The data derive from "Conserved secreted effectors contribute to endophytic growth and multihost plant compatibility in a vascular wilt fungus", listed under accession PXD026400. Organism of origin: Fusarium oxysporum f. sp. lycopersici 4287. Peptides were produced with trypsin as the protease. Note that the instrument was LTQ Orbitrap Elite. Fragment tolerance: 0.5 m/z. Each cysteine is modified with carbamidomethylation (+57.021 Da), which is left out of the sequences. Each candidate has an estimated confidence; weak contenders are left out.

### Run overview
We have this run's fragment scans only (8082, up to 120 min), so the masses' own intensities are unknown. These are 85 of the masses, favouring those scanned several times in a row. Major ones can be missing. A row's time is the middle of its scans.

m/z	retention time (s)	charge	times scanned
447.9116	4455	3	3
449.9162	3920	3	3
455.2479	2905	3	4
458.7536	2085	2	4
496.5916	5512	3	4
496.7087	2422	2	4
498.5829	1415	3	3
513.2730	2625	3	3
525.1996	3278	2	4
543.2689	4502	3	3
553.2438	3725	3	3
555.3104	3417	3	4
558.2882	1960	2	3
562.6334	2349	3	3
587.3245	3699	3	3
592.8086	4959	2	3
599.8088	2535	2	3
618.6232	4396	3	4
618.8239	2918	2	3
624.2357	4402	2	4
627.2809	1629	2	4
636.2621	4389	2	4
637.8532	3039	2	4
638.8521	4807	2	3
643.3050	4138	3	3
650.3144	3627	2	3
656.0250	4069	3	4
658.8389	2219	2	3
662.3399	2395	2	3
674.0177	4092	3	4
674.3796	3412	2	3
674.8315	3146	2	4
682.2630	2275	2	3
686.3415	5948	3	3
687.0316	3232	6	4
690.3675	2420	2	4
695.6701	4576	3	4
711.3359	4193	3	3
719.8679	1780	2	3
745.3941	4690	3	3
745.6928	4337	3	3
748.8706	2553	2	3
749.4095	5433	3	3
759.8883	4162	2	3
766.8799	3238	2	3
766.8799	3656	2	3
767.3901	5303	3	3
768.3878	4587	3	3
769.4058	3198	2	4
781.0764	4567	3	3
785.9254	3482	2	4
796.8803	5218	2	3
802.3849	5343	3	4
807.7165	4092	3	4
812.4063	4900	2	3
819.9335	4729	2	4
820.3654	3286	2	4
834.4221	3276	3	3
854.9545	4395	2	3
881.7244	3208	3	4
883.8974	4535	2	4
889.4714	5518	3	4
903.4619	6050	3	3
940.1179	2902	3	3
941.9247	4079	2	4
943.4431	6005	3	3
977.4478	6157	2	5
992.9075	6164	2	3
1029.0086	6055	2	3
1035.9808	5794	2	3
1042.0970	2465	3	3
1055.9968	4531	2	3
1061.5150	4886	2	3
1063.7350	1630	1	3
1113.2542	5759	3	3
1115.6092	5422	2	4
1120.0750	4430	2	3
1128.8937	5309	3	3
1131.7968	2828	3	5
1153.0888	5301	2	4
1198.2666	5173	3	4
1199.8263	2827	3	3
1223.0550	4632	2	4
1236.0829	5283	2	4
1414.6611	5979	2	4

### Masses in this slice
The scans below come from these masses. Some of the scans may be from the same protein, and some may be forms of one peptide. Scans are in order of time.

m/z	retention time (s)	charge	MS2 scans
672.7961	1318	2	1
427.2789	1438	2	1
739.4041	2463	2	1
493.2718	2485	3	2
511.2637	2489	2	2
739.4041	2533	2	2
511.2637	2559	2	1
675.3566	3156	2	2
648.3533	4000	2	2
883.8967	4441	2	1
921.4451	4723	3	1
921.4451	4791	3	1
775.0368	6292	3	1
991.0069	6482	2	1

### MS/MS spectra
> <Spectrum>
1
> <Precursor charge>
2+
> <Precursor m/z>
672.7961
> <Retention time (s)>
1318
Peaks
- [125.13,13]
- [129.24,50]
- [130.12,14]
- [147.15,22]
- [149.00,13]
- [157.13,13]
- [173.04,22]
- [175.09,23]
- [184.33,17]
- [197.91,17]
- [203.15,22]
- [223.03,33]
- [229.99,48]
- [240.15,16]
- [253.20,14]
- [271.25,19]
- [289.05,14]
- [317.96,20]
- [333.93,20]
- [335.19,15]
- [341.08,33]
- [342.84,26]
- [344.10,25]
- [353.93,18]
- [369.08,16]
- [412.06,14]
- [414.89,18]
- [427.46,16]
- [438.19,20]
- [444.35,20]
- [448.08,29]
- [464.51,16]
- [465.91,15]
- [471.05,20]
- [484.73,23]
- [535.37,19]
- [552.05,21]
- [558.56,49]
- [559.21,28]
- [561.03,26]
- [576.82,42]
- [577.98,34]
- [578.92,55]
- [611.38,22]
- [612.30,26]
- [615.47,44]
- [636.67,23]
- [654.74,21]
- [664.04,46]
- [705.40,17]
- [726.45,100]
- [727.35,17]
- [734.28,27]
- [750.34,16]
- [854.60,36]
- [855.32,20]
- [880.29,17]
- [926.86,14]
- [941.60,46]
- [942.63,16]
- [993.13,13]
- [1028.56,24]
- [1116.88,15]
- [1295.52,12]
Top hit: DGGSSSKDYICR
Reliability: 0.99
Peak identities:
175.09 y_1+
335.19 y_2+
448.08 y_3+
611.38 y_4+
726.45 y_5+
854.60 y_6+
941.60 y_7+
1028.56 y_8+
558.56 y_9++
615.47 y_11++
173.04 b_2+
229.99 b_3+
734.28 b_8+
157.13 y_1-H2O+
289.05 a_4+
664.04 precursor-H2O++
727.35 y_5+ 13C
942.63 y_7+ 13C

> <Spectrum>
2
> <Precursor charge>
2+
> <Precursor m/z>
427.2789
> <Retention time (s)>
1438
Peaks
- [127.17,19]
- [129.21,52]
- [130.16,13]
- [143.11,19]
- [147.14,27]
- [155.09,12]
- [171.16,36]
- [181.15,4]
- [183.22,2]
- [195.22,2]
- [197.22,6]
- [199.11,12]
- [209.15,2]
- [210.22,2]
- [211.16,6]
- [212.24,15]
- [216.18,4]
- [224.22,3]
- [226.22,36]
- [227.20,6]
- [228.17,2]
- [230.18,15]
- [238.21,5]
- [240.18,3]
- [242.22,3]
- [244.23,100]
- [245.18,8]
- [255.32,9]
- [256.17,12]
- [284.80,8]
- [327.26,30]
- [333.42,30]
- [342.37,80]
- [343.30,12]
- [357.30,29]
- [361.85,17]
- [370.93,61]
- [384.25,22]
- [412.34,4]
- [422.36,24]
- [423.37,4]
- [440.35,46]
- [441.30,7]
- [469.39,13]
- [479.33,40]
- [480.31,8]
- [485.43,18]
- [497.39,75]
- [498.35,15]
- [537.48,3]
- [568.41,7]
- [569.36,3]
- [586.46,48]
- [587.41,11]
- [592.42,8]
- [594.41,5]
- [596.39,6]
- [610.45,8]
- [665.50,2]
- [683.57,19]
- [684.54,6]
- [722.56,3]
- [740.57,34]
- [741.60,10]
Top hit: LGPTKLPK
Reliability: 0.99
Peak identities:
147.14 y_1+
244.23 y_2+
357.30 y_3+
485.43 y_4+
586.46 y_5+
683.57 y_6+
342.37 y_6++
740.57 y_7+
370.93 y_7++
171.16 b_2+
497.39 b_5+
610.45 b_6+
129.21 y_1-H2O+
226.22 y_2-H2O+
568.41 y_5-H2O+
665.50 y_6-H2O+
333.42 y_6-H2O++
722.56 y_7-H2O+
479.33 b_5-H2O+
592.42 b_6-H2O+
143.11 a_2+
469.39 a_5+
498.35 b_5+ 13C
587.41 y_5+ 13C
684.54 y_6+ 13C
741.60 y_7+ 13C

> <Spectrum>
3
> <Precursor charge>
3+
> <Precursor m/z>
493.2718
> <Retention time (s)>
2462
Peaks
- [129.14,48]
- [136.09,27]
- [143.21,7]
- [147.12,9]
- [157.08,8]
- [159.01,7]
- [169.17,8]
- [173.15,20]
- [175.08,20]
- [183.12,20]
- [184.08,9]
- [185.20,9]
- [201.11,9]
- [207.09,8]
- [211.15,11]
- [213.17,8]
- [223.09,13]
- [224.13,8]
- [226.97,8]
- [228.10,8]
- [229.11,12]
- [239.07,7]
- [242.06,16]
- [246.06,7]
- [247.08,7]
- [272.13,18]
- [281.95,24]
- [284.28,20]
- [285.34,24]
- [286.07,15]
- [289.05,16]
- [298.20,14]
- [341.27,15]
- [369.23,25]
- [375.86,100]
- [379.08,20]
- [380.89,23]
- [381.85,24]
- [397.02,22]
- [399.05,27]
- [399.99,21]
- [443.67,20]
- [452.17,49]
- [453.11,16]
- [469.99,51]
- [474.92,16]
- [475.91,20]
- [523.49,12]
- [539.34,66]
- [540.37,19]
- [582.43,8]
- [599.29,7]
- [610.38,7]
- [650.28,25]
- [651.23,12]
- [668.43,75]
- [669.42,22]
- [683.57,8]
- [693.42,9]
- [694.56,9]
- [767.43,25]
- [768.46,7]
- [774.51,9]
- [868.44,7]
Top hit: KLPLSATVESYNR
Reliability: 0.99
Peak identities:
175.08 y_1+
289.05 y_2+
452.17 y_3+
668.43 y_5+
767.43 y_6+
868.44 y_7+
242.06 b_2+
610.38 b_6+
157.08 y_1-H2O+
272.13 y_2-NH3+
650.28 y_5-H2O+
469.99 y_8++ or b_9++
539.34 y_4+ or b_5+
136.09 immonium Y
453.11 y_3+ 13C
651.23 y_5-H2O+ 13C
669.42 y_5+ 13C
768.46 y_6+ 13C

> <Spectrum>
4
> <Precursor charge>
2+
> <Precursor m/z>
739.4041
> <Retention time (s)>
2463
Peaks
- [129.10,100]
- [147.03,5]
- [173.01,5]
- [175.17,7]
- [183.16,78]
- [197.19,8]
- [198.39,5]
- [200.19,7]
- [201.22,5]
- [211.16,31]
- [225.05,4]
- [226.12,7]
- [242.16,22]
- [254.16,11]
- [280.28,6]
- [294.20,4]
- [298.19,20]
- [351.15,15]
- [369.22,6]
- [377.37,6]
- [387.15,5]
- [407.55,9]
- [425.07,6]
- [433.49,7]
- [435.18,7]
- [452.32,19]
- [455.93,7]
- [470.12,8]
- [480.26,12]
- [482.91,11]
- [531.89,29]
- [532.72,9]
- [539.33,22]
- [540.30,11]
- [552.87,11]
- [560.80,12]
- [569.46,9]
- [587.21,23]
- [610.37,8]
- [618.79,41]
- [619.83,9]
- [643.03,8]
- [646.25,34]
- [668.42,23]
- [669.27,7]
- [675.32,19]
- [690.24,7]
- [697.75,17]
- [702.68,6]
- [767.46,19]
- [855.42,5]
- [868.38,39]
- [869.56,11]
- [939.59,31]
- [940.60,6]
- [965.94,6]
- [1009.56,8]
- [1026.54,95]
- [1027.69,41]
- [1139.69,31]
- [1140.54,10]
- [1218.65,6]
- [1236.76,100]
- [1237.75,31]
Same neutral mass as scan 3, at another charge and at about the same time. Shared peaks include that scan's b_2+, b_6+, y_1+, y_5+, y_6+ and y_7+.
Top hit: KLPLSATVESYNR
Reliability: 0.99
Peak identities:
175.17 y_1+
668.42 y_5+
767.46 y_6+
868.38 y_7+
1026.54 y_9+
1139.69 y_10+
1236.76 y_11+
618.79 y_11++
675.32 y_12++
242.16 b_2+
610.37 b_6+
1218.65 y_11-H2O+
225.05 b_2-NH3+
452.32 y_3+ or b_4+
539.33 y_4+ or b_5+
939.59 y_8+ or b_9+
669.27 y_5+ 13C
869.56 y_7+ 13C
1027.69 y_9+ 13C
1140.54 y_10+ 13C
1237.75 y_11+ 13C

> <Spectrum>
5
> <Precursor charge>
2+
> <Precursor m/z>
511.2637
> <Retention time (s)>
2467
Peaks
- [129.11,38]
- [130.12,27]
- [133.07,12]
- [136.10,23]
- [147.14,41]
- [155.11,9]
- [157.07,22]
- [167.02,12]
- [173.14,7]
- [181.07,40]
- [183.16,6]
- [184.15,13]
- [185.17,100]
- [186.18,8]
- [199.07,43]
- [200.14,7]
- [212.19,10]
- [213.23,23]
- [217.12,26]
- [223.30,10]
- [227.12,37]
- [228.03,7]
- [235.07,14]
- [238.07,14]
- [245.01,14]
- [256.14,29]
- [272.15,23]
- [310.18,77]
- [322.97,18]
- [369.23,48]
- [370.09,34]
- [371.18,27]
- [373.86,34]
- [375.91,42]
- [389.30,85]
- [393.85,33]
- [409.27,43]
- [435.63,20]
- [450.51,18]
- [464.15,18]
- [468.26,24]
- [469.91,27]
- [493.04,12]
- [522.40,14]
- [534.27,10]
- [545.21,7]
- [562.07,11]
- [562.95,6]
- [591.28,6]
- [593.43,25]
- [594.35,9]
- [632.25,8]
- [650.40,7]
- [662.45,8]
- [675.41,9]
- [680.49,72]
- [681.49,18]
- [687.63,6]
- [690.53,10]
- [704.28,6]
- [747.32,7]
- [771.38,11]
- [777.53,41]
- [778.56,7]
Top hit: EDPSALVYK
Reliability: 0.99
Peak identities:
147.14 y_1+
310.18 y_2+
409.27 y_3+
522.40 y_4+
593.43 y_5+
680.49 y_6+
777.53 y_7+
389.30 y_7++
245.01 b_2+
129.11 y_1-H2O+
662.45 y_6-H2O+
227.12 b_2-H2O+
217.12 a_2+
136.10 immonium Y
594.35 y_5+ 13C
681.49 y_6+ 13C
778.56 y_7+ 13C

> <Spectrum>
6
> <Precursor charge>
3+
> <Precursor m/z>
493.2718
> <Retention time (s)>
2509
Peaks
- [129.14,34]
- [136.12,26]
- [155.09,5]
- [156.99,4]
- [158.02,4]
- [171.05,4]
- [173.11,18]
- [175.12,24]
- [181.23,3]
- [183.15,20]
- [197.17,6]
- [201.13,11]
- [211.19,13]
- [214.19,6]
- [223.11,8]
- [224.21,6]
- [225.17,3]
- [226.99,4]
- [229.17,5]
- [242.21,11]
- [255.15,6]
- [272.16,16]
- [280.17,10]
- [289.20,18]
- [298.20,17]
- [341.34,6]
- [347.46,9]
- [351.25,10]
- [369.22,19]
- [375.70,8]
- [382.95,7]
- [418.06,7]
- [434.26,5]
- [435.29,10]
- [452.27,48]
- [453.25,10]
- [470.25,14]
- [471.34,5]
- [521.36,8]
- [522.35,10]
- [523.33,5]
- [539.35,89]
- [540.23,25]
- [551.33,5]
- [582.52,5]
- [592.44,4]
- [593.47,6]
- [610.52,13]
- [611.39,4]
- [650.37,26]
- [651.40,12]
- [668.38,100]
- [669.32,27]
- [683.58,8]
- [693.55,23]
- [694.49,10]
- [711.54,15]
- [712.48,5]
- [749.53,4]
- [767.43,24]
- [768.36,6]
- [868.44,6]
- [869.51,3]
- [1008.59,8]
Same precursor as scan 3. Recurring here: scan 3's b_2+, b_6+, y_1+, y_2+, y_3+, y_5+, y_6+ and y_7+.
Top hit: KLPLSATVESYNR
Reliability: 0.99
Peak identities:
175.12 y_1+
289.20 y_2+
452.27 y_3+
539.35 y_4+
668.38 y_5+
767.43 y_6+
868.44 y_7+
242.21 b_2+
610.52 b_6+
711.54 b_7+
272.16 y_2-NH3+
650.37 y_5-H2O+
592.44 b_6-H2O+
347.46 b_7-H2O++
214.19 a_2+
470.25 y_8++ or b_9++
522.35 b_5-NH3+ or y_4-NH3+
136.12 immonium Y
453.25 y_3+ 13C
540.23 y_4+ 13C
611.39 b_6+ 13C
651.40 y_5-H2O+ 13C
669.32 y_5+ 13C
712.48 b_7+ 13C
768.36 y_6+ 13C
869.51 y_7+ 13C

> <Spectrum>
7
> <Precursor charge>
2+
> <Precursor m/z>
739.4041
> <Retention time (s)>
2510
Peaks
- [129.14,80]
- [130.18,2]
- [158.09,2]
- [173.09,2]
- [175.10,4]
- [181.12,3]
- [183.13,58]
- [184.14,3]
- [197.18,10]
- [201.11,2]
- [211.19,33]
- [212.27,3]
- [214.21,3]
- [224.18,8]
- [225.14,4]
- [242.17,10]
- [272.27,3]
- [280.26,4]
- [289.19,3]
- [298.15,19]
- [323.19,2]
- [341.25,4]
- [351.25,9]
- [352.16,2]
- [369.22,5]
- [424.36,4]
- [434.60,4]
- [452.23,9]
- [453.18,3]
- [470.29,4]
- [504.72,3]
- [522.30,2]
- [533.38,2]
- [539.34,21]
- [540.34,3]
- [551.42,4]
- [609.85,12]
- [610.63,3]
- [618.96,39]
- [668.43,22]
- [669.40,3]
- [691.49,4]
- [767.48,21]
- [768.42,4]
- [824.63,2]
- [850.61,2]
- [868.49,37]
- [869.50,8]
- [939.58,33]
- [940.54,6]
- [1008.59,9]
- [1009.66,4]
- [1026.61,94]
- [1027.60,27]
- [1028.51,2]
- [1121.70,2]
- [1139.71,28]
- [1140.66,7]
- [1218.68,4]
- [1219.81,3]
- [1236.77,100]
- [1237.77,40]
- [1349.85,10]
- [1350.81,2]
Same precursor as scan 4. Shared peaks include scan 4's y_1+, y_5+, y_6+, y_7+, y_9+, y_10+, y_11+ and y_11++.
Top hit: KLPLSATVESYNR
Reliability: 0.99
Peak identities:
175.10 y_1+
289.19 y_2+
452.23 y_3+
668.43 y_5+
767.48 y_6+
868.49 y_7+
939.58 y_8+
1026.61 y_9+
1139.71 y_10+
1236.77 y_11+
618.96 y_11++
1349.85 y_12+
242.17 b_2+
158.09 y_1-NH3+
272.27 y_2-NH3+
850.61 y_7-H2O+
1121.70 y_10-H2O+
1218.68 y_11-H2O+
609.85 y_11-H2O++
224.18 b_2-H2O+
214.21 a_2+
424.36 a_4+
539.34 y_4+ or b_5+
1008.59 b_10-H2O+ or y_9-H2O+
453.18 y_3+ 13C
669.40 y_5+ 13C
768.42 y_6+ 13C
869.50 y_7+ 13C
940.54 y_8+ 13C
1027.60 y_9+ 13C
1140.66 y_10+ 13C
1237.77 y_11+ 13C
1350.81 y_12+ 13C

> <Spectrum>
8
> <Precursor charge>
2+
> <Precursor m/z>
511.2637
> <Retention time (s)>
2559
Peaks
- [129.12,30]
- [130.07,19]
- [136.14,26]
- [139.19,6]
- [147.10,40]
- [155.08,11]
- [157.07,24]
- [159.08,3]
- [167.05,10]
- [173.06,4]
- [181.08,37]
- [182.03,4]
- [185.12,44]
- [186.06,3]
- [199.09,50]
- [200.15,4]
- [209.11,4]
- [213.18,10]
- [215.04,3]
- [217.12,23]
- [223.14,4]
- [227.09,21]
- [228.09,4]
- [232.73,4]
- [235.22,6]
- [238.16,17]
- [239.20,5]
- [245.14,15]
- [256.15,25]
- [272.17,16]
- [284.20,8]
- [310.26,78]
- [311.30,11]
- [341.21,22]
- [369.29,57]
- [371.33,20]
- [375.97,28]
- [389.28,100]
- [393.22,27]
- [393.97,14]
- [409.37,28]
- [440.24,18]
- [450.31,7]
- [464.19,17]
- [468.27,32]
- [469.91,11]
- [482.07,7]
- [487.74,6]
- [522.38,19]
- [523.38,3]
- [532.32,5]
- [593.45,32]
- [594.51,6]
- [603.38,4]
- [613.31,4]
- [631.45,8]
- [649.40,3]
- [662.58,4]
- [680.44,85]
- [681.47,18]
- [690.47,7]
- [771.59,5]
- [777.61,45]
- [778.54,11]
Same precursor as scan 5, but 2 min later. The peaks in common include scan 5's y_1+, y_2+, y_3+, y_4+, y_5+, y_6+, y_7+ and y_7++.
Top hit: EDPSALVYK
Reliability: 0.99
Peak identities:
147.10 y_1+
310.26 y_2+
409.37 y_3+
522.38 y_4+
593.45 y_5+
680.44 y_6+
777.61 y_7+
389.28 y_7++
245.14 b_2+
613.31 b_6+
129.12 y_1-H2O+
227.09 b_2-H2O+
217.12 a_2+
136.14 immonium Y
523.38 y_4+ 13C
594.51 y_5+ 13C
681.47 y_6+ 13C
778.54 y_7+ 13C

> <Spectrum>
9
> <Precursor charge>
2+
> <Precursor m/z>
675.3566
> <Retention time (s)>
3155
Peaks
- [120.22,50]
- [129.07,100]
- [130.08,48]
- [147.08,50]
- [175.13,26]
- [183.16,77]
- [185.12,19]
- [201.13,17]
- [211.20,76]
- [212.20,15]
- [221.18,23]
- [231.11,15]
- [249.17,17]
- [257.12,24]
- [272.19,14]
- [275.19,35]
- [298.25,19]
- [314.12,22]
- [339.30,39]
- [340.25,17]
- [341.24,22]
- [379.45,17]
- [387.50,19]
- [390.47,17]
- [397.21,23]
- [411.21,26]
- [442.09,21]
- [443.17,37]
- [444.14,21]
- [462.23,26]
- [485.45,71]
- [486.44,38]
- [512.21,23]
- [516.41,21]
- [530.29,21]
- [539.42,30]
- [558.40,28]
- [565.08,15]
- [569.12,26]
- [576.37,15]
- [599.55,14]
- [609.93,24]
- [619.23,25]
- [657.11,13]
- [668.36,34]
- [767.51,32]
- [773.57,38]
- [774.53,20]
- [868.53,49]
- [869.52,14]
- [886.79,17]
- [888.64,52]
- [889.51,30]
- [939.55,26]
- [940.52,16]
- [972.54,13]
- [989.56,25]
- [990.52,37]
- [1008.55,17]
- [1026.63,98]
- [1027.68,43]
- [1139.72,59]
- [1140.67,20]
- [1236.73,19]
Relative to scan 3, this peptide measures about 128.09 Da lighter. Shared peaks include scan 3's y_1+, y_5+, y_6+ and y_7+.
Top hit: LPLSATVESYNR
Reliability: 0.99
Peak identities:
175.13 y_1+
539.42 y_4+
668.36 y_5+
767.51 y_6+
868.53 y_7+
939.55 y_8+
1026.63 y_9+
1139.72 y_10+
1236.73 y_11+
619.23 y_11++
211.20 b_2+
272.19 y_2-NH3+
1008.55 y_9-H2O+
183.16 a_2+
869.52 y_7+ 13C
940.52 y_8+ 13C
1027.68 y_9+ 13C
1140.67 y_10+ 13C

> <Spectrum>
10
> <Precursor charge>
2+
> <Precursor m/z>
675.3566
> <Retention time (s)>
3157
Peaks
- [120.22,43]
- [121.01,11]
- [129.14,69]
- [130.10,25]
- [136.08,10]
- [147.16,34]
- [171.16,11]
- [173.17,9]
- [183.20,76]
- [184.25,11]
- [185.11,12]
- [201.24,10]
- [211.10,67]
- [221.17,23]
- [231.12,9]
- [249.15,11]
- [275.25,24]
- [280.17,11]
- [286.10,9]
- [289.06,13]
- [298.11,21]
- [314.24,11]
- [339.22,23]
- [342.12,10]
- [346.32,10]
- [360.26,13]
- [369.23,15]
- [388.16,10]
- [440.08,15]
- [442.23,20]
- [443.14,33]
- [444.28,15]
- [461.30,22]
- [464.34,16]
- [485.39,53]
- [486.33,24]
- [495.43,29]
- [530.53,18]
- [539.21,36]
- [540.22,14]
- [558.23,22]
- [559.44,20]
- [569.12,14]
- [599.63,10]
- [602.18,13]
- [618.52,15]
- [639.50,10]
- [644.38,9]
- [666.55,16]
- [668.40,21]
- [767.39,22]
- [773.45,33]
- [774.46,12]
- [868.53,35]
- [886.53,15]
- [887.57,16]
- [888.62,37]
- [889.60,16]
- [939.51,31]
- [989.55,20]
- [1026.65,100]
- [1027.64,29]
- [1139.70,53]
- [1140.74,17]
Same precursor as scan 9 and at about the same time. Recurring here: scan 9's b_2+, y_4+, y_5+, y_6+, y_7+, y_8+, y_9+ and y_10+.
Top hit: LPLSATVESYNR
Reliability: 0.99
Peak identities:
289.06 y_2+
539.21 y_4+
668.40 y_5+
767.39 y_6+
868.53 y_7+
939.51 y_8+
1026.65 y_9+
1139.70 y_10+
211.10 b_2+
464.34 b_5-H2O+
183.20 a_2+
666.55 precursor-H2O++
136.08 immonium Y
540.22 y_4+ 13C
1027.64 y_9+ 13C
1140.74 y_10+ 13C

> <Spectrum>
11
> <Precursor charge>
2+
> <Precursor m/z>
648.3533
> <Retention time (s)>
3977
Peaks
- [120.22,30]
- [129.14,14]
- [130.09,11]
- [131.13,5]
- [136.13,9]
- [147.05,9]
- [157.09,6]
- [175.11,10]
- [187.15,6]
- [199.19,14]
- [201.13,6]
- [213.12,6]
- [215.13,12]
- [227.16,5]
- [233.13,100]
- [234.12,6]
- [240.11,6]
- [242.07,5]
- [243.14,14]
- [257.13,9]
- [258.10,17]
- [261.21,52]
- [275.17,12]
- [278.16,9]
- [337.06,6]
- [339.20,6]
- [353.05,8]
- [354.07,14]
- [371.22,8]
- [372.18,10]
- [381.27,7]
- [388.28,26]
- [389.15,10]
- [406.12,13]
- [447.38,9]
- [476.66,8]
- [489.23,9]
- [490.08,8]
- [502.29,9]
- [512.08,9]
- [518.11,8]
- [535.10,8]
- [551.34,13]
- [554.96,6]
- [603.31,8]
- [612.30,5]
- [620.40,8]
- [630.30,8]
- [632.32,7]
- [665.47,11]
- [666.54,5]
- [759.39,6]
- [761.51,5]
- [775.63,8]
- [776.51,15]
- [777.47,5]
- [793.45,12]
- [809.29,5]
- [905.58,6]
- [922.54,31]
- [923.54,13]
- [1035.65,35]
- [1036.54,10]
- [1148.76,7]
Top hit: FLIEQNYLQK
Reliability: 0.99
Peak identities:
147.05 y_1+
275.17 y_2+
388.28 y_3+
551.34 y_4+
665.47 y_5+
793.45 y_6+
922.54 y_7+
1035.65 y_8+
1148.76 y_9+
261.21 b_2+
129.14 y_1-H2O+
257.13 y_2-H2O+
258.10 y_2-NH3+
371.22 y_3-NH3+
776.51 y_6-NH3+
905.58 y_7-NH3+
243.14 b_2-H2O+
233.13 a_2+
136.13 immonium Y
666.54 y_5+ 13C
777.47 y_6-NH3+ 13C
923.54 y_7+ 13C
1036.54 y_8+ 13C

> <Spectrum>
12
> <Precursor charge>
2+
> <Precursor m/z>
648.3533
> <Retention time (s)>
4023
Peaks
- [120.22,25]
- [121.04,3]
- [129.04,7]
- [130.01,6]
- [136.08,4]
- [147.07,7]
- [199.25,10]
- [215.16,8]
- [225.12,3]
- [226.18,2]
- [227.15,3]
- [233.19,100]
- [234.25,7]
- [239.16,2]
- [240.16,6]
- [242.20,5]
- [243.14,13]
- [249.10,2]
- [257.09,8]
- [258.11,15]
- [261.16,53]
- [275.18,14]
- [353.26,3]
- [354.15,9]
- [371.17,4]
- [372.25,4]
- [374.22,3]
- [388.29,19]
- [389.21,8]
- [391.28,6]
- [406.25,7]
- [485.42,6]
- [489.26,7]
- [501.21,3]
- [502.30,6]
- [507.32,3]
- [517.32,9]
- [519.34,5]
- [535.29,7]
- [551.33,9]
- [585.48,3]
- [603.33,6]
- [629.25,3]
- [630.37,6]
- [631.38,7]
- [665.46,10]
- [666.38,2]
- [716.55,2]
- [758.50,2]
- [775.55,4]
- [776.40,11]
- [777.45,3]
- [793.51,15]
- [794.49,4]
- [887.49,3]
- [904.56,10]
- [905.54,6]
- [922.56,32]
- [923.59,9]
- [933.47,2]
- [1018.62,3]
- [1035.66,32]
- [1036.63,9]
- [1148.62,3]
The same precursor as scan 11. The peaks in common include that scan's y_2+, y_3+, y_4+, y_5+, y_6+, y_7+, y_8+ and y_9+.
Top hit: FLIEQNYLQK
Reliability: 0.99
Peak identities:
147.07 y_1+
275.18 y_2+
388.29 y_3+
551.33 y_4+
665.46 y_5+
793.51 y_6+
922.56 y_7+
1035.66 y_8+
1148.62 y_9+
261.16 b_2+
374.22 b_3+
631.38 b_5+
129.04 y_1-H2O+
257.09 y_2-H2O+
258.11 y_2-NH3+
371.17 y_3-NH3+
776.40 y_6-NH3+
904.56 y_7-H2O+
1018.62 y_8-NH3+
243.14 b_2-H2O+
485.42 b_4-H2O+
233.19 a_2+
603.33 a_5+
136.08 immonium Y
666.38 y_5+ 13C
777.45 y_6-NH3+ 13C
794.49 y_6+ 13C
923.59 y_7+ 13C
1036.63 y_8+ 13C

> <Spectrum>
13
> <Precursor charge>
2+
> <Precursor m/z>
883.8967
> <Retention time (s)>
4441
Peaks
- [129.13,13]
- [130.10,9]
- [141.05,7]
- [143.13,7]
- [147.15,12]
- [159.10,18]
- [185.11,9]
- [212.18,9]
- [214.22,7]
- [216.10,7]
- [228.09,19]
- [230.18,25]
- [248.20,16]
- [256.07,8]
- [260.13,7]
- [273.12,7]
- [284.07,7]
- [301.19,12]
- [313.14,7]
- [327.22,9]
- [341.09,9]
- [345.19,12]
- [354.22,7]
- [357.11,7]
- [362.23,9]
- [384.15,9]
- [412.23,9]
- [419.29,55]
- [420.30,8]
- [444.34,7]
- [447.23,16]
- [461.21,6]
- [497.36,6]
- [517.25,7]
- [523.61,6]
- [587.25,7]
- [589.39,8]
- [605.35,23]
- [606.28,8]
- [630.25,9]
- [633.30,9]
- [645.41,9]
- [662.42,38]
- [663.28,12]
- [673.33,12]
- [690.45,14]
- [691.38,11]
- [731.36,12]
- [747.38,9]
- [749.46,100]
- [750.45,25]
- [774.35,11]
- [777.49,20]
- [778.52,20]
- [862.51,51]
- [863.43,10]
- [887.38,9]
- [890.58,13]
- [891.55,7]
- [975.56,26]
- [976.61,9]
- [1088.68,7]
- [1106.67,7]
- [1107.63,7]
Top hit: (ac)-SSTEGMINGGSSSANPTK
Reliability: 0.55
Peak identities:
147.15 y_1+
248.20 y_2+
345.19 y_3+
447.23 b_4+
862.51 b_8+
129.13 y_1-H2O+
230.18 y_2-H2O+
327.22 y_3-H2O+
774.35 y_8-NH3+
444.34 y_10-H2O++
731.36 b_7-NH3+
419.29 a_4+
863.43 b_8+ 13C

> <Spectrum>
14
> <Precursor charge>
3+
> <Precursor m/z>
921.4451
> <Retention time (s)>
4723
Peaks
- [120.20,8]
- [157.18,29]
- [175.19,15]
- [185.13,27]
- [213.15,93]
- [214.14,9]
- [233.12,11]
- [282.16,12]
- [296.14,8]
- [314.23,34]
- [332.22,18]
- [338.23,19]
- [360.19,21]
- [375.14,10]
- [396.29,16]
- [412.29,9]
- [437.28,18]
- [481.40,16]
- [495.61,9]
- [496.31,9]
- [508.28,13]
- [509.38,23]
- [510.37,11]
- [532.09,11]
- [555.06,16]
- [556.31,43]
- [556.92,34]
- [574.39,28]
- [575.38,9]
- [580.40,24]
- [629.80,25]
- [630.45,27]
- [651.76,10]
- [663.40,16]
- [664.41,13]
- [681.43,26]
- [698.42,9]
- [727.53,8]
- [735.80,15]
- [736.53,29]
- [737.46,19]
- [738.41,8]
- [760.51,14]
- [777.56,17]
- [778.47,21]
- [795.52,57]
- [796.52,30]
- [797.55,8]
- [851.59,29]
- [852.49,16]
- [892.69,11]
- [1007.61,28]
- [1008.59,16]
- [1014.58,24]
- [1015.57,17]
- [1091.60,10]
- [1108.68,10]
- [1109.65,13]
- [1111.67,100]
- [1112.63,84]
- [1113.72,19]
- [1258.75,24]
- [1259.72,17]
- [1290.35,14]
Top hit: ALPPSNLATNPDTPDFPYNYHVYR
Reliability: 0.99
Peak identities:
175.19 y_1+
338.23 y_2+
437.28 y_3+
574.39 y_4+
737.46 y_5+
851.59 y_6+
1014.58 y_7+
1111.67 y_8+
1258.75 y_9+
892.69 y_14++
795.52 y_20+++
185.13 b_2+
580.40 b_6+
777.56 y_12-H2O++
157.18 a_2+ or y_1-H2O+
556.31 y_8++ or y_4-H2O+
120.20 immonium F
575.38 y_4+ 13C
738.41 y_5+ 13C
852.49 y_6+ 13C
1015.57 y_7+ 13C
1112.63 y_8+ 13C
1259.72 y_9+ 13C

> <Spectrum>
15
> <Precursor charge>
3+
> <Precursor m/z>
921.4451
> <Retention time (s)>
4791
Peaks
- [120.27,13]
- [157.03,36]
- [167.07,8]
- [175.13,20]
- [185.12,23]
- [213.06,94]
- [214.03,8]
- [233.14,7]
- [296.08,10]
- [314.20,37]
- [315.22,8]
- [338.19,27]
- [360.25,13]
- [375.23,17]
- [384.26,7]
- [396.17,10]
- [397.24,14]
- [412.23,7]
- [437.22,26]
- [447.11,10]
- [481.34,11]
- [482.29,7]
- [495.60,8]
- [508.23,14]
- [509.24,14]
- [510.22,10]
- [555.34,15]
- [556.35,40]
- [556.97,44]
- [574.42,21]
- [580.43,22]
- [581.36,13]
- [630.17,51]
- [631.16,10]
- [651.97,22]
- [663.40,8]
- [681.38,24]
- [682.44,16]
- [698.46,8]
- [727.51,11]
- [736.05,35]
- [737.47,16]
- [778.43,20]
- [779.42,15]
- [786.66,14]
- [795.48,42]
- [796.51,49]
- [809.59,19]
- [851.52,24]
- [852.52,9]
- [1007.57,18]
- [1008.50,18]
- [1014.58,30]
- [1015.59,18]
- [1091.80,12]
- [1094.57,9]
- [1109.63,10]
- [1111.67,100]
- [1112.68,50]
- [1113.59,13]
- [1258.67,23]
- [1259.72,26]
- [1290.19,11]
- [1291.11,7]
The same precursor as scan 14. Shared peaks include scan 14's y_3+, y_4+, y_5+, y_6+, y_7+, y_8+, y_9+ and y_20+++.
Top hit: ALPPSNLATNPDTPDFPYNYHVYR
Reliability: 0.99
Peak identities:
175.13 y_1+
338.19 y_2+
437.22 y_3+
574.42 y_4+
737.47 y_5+
851.52 y_6+
1014.58 y_7+
1111.67 y_8+
1258.67 y_9+
630.17 y_9++
736.05 y_11++
786.66 y_12++
795.48 y_20+++
185.12 b_2+
580.43 b_6+
1094.57 y_8-NH3+
556.35 y_4-H2O+ or y_8++
120.27 immonium F
852.52 y_6+ 13C
1015.59 y_7+ 13C
1112.68 y_8+ 13C

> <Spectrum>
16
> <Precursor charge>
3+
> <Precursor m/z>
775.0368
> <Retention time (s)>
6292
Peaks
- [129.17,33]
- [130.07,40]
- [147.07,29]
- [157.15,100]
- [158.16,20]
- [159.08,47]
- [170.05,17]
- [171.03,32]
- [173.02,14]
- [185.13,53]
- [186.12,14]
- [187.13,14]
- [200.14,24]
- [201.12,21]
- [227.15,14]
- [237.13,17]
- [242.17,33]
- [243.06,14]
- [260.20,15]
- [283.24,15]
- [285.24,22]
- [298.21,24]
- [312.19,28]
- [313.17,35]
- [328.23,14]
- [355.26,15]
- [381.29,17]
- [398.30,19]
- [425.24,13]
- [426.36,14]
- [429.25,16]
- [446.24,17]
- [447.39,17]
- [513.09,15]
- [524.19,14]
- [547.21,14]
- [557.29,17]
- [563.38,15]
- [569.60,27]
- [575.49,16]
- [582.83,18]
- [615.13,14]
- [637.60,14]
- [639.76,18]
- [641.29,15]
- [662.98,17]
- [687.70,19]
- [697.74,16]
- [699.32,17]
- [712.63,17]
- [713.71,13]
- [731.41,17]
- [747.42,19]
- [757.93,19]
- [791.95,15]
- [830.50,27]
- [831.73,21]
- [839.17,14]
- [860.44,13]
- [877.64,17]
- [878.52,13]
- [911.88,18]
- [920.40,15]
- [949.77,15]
Top hit: unassigned

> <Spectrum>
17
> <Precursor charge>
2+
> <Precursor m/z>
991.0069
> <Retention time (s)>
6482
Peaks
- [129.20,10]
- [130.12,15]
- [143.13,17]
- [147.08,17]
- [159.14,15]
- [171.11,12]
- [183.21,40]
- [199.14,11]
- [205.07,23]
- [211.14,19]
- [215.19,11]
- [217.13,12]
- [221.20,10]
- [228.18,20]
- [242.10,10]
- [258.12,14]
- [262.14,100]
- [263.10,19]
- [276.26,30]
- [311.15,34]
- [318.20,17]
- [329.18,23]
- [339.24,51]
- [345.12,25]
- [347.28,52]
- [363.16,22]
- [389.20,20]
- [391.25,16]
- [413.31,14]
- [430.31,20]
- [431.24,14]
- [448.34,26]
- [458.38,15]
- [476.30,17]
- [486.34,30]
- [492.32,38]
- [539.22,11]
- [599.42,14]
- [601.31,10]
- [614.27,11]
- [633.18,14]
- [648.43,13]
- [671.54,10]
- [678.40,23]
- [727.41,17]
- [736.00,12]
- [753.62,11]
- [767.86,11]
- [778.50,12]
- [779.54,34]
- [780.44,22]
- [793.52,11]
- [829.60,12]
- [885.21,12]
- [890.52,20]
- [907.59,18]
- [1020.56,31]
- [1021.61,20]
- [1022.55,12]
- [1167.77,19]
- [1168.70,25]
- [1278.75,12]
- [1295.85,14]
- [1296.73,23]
Top hit: FGGLTPIQFLQTWTDEK
Reliability: 0.98
Peak identities:
147.08 y_1+
276.26 y_2+
391.25 y_3+
492.32 y_4+
678.40 y_5+
779.54 y_6+
907.59 y_7+
1020.56 y_8+
1167.77 y_9+
1295.85 y_10+
648.43 y_10++
753.62 y_12++
205.07 b_2+
262.14 b_3+
476.30 b_5+
129.20 y_1-H2O+
130.12 y_1-NH3+
458.38 b_5-H2O+
347.28 a_4+
448.34 a_5+
159.14 immonium W
1021.61 y_8+ 13C

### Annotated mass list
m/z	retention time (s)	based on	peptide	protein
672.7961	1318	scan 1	DGGSSSKDYICR	TNT domain-containing protein (A0A0J9WPH2)
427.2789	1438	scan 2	LGPTKLPK	TNT domain-containing protein (A0A0J9WPH2)
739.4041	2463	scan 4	KLPLSATVESYNR	TNT domain-containing protein (A0A0J9WPH2)
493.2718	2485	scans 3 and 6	KLPLSATVESYNR	TNT domain-containing protein (A0A0J9WPH2)
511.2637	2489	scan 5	EDPSALVYK	TNT domain-containing protein (A0A0J9WPH2)
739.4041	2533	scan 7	KLPLSATVESYNR	TNT domain-containing protein (A0A0J9WPH2)
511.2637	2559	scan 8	EDPSALVYK	TNT domain-containing protein (A0A0J9WPH2)
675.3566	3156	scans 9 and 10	LPLSATVESYNR	TNT domain-containing protein (A0A0J9WPH2)
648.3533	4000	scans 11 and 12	FLIEQNYLQK	TNT domain-containing protein (A0A0J9WPH2)
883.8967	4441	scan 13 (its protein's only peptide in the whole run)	(ac)-SSTEGMINGGSSSANPTK (uncertain)	Band 7 domain-containing protein (A0A0J9WRX4), if the peptide is right (rests on one peptide)
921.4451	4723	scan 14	ALPPSNLATNPDTPDFPYNYHVYR	TNT domain-containing protein (A0A0J9WPH2)
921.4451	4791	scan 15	ALPPSNLATNPDTPDFPYNYHVYR	TNT domain-containing protein (A0A0J9WPH2)
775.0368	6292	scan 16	unlabelled	-
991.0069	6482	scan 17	FGGLTPIQFLQTWTDEK	TNT domain-containing protein (A0A0J9WPH2)

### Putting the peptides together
- Scans 1, 2, 3, 4, 5, 6, 7, 8, 9, 10, 11, 12, 14, 15 and 17: 8 peptides of TNT domain-containing protein (FOXG_09689, A0A0J9WPH2). These scans cover residues 37-48, 52-89, 143-166 and 201-219 of its 224 residues.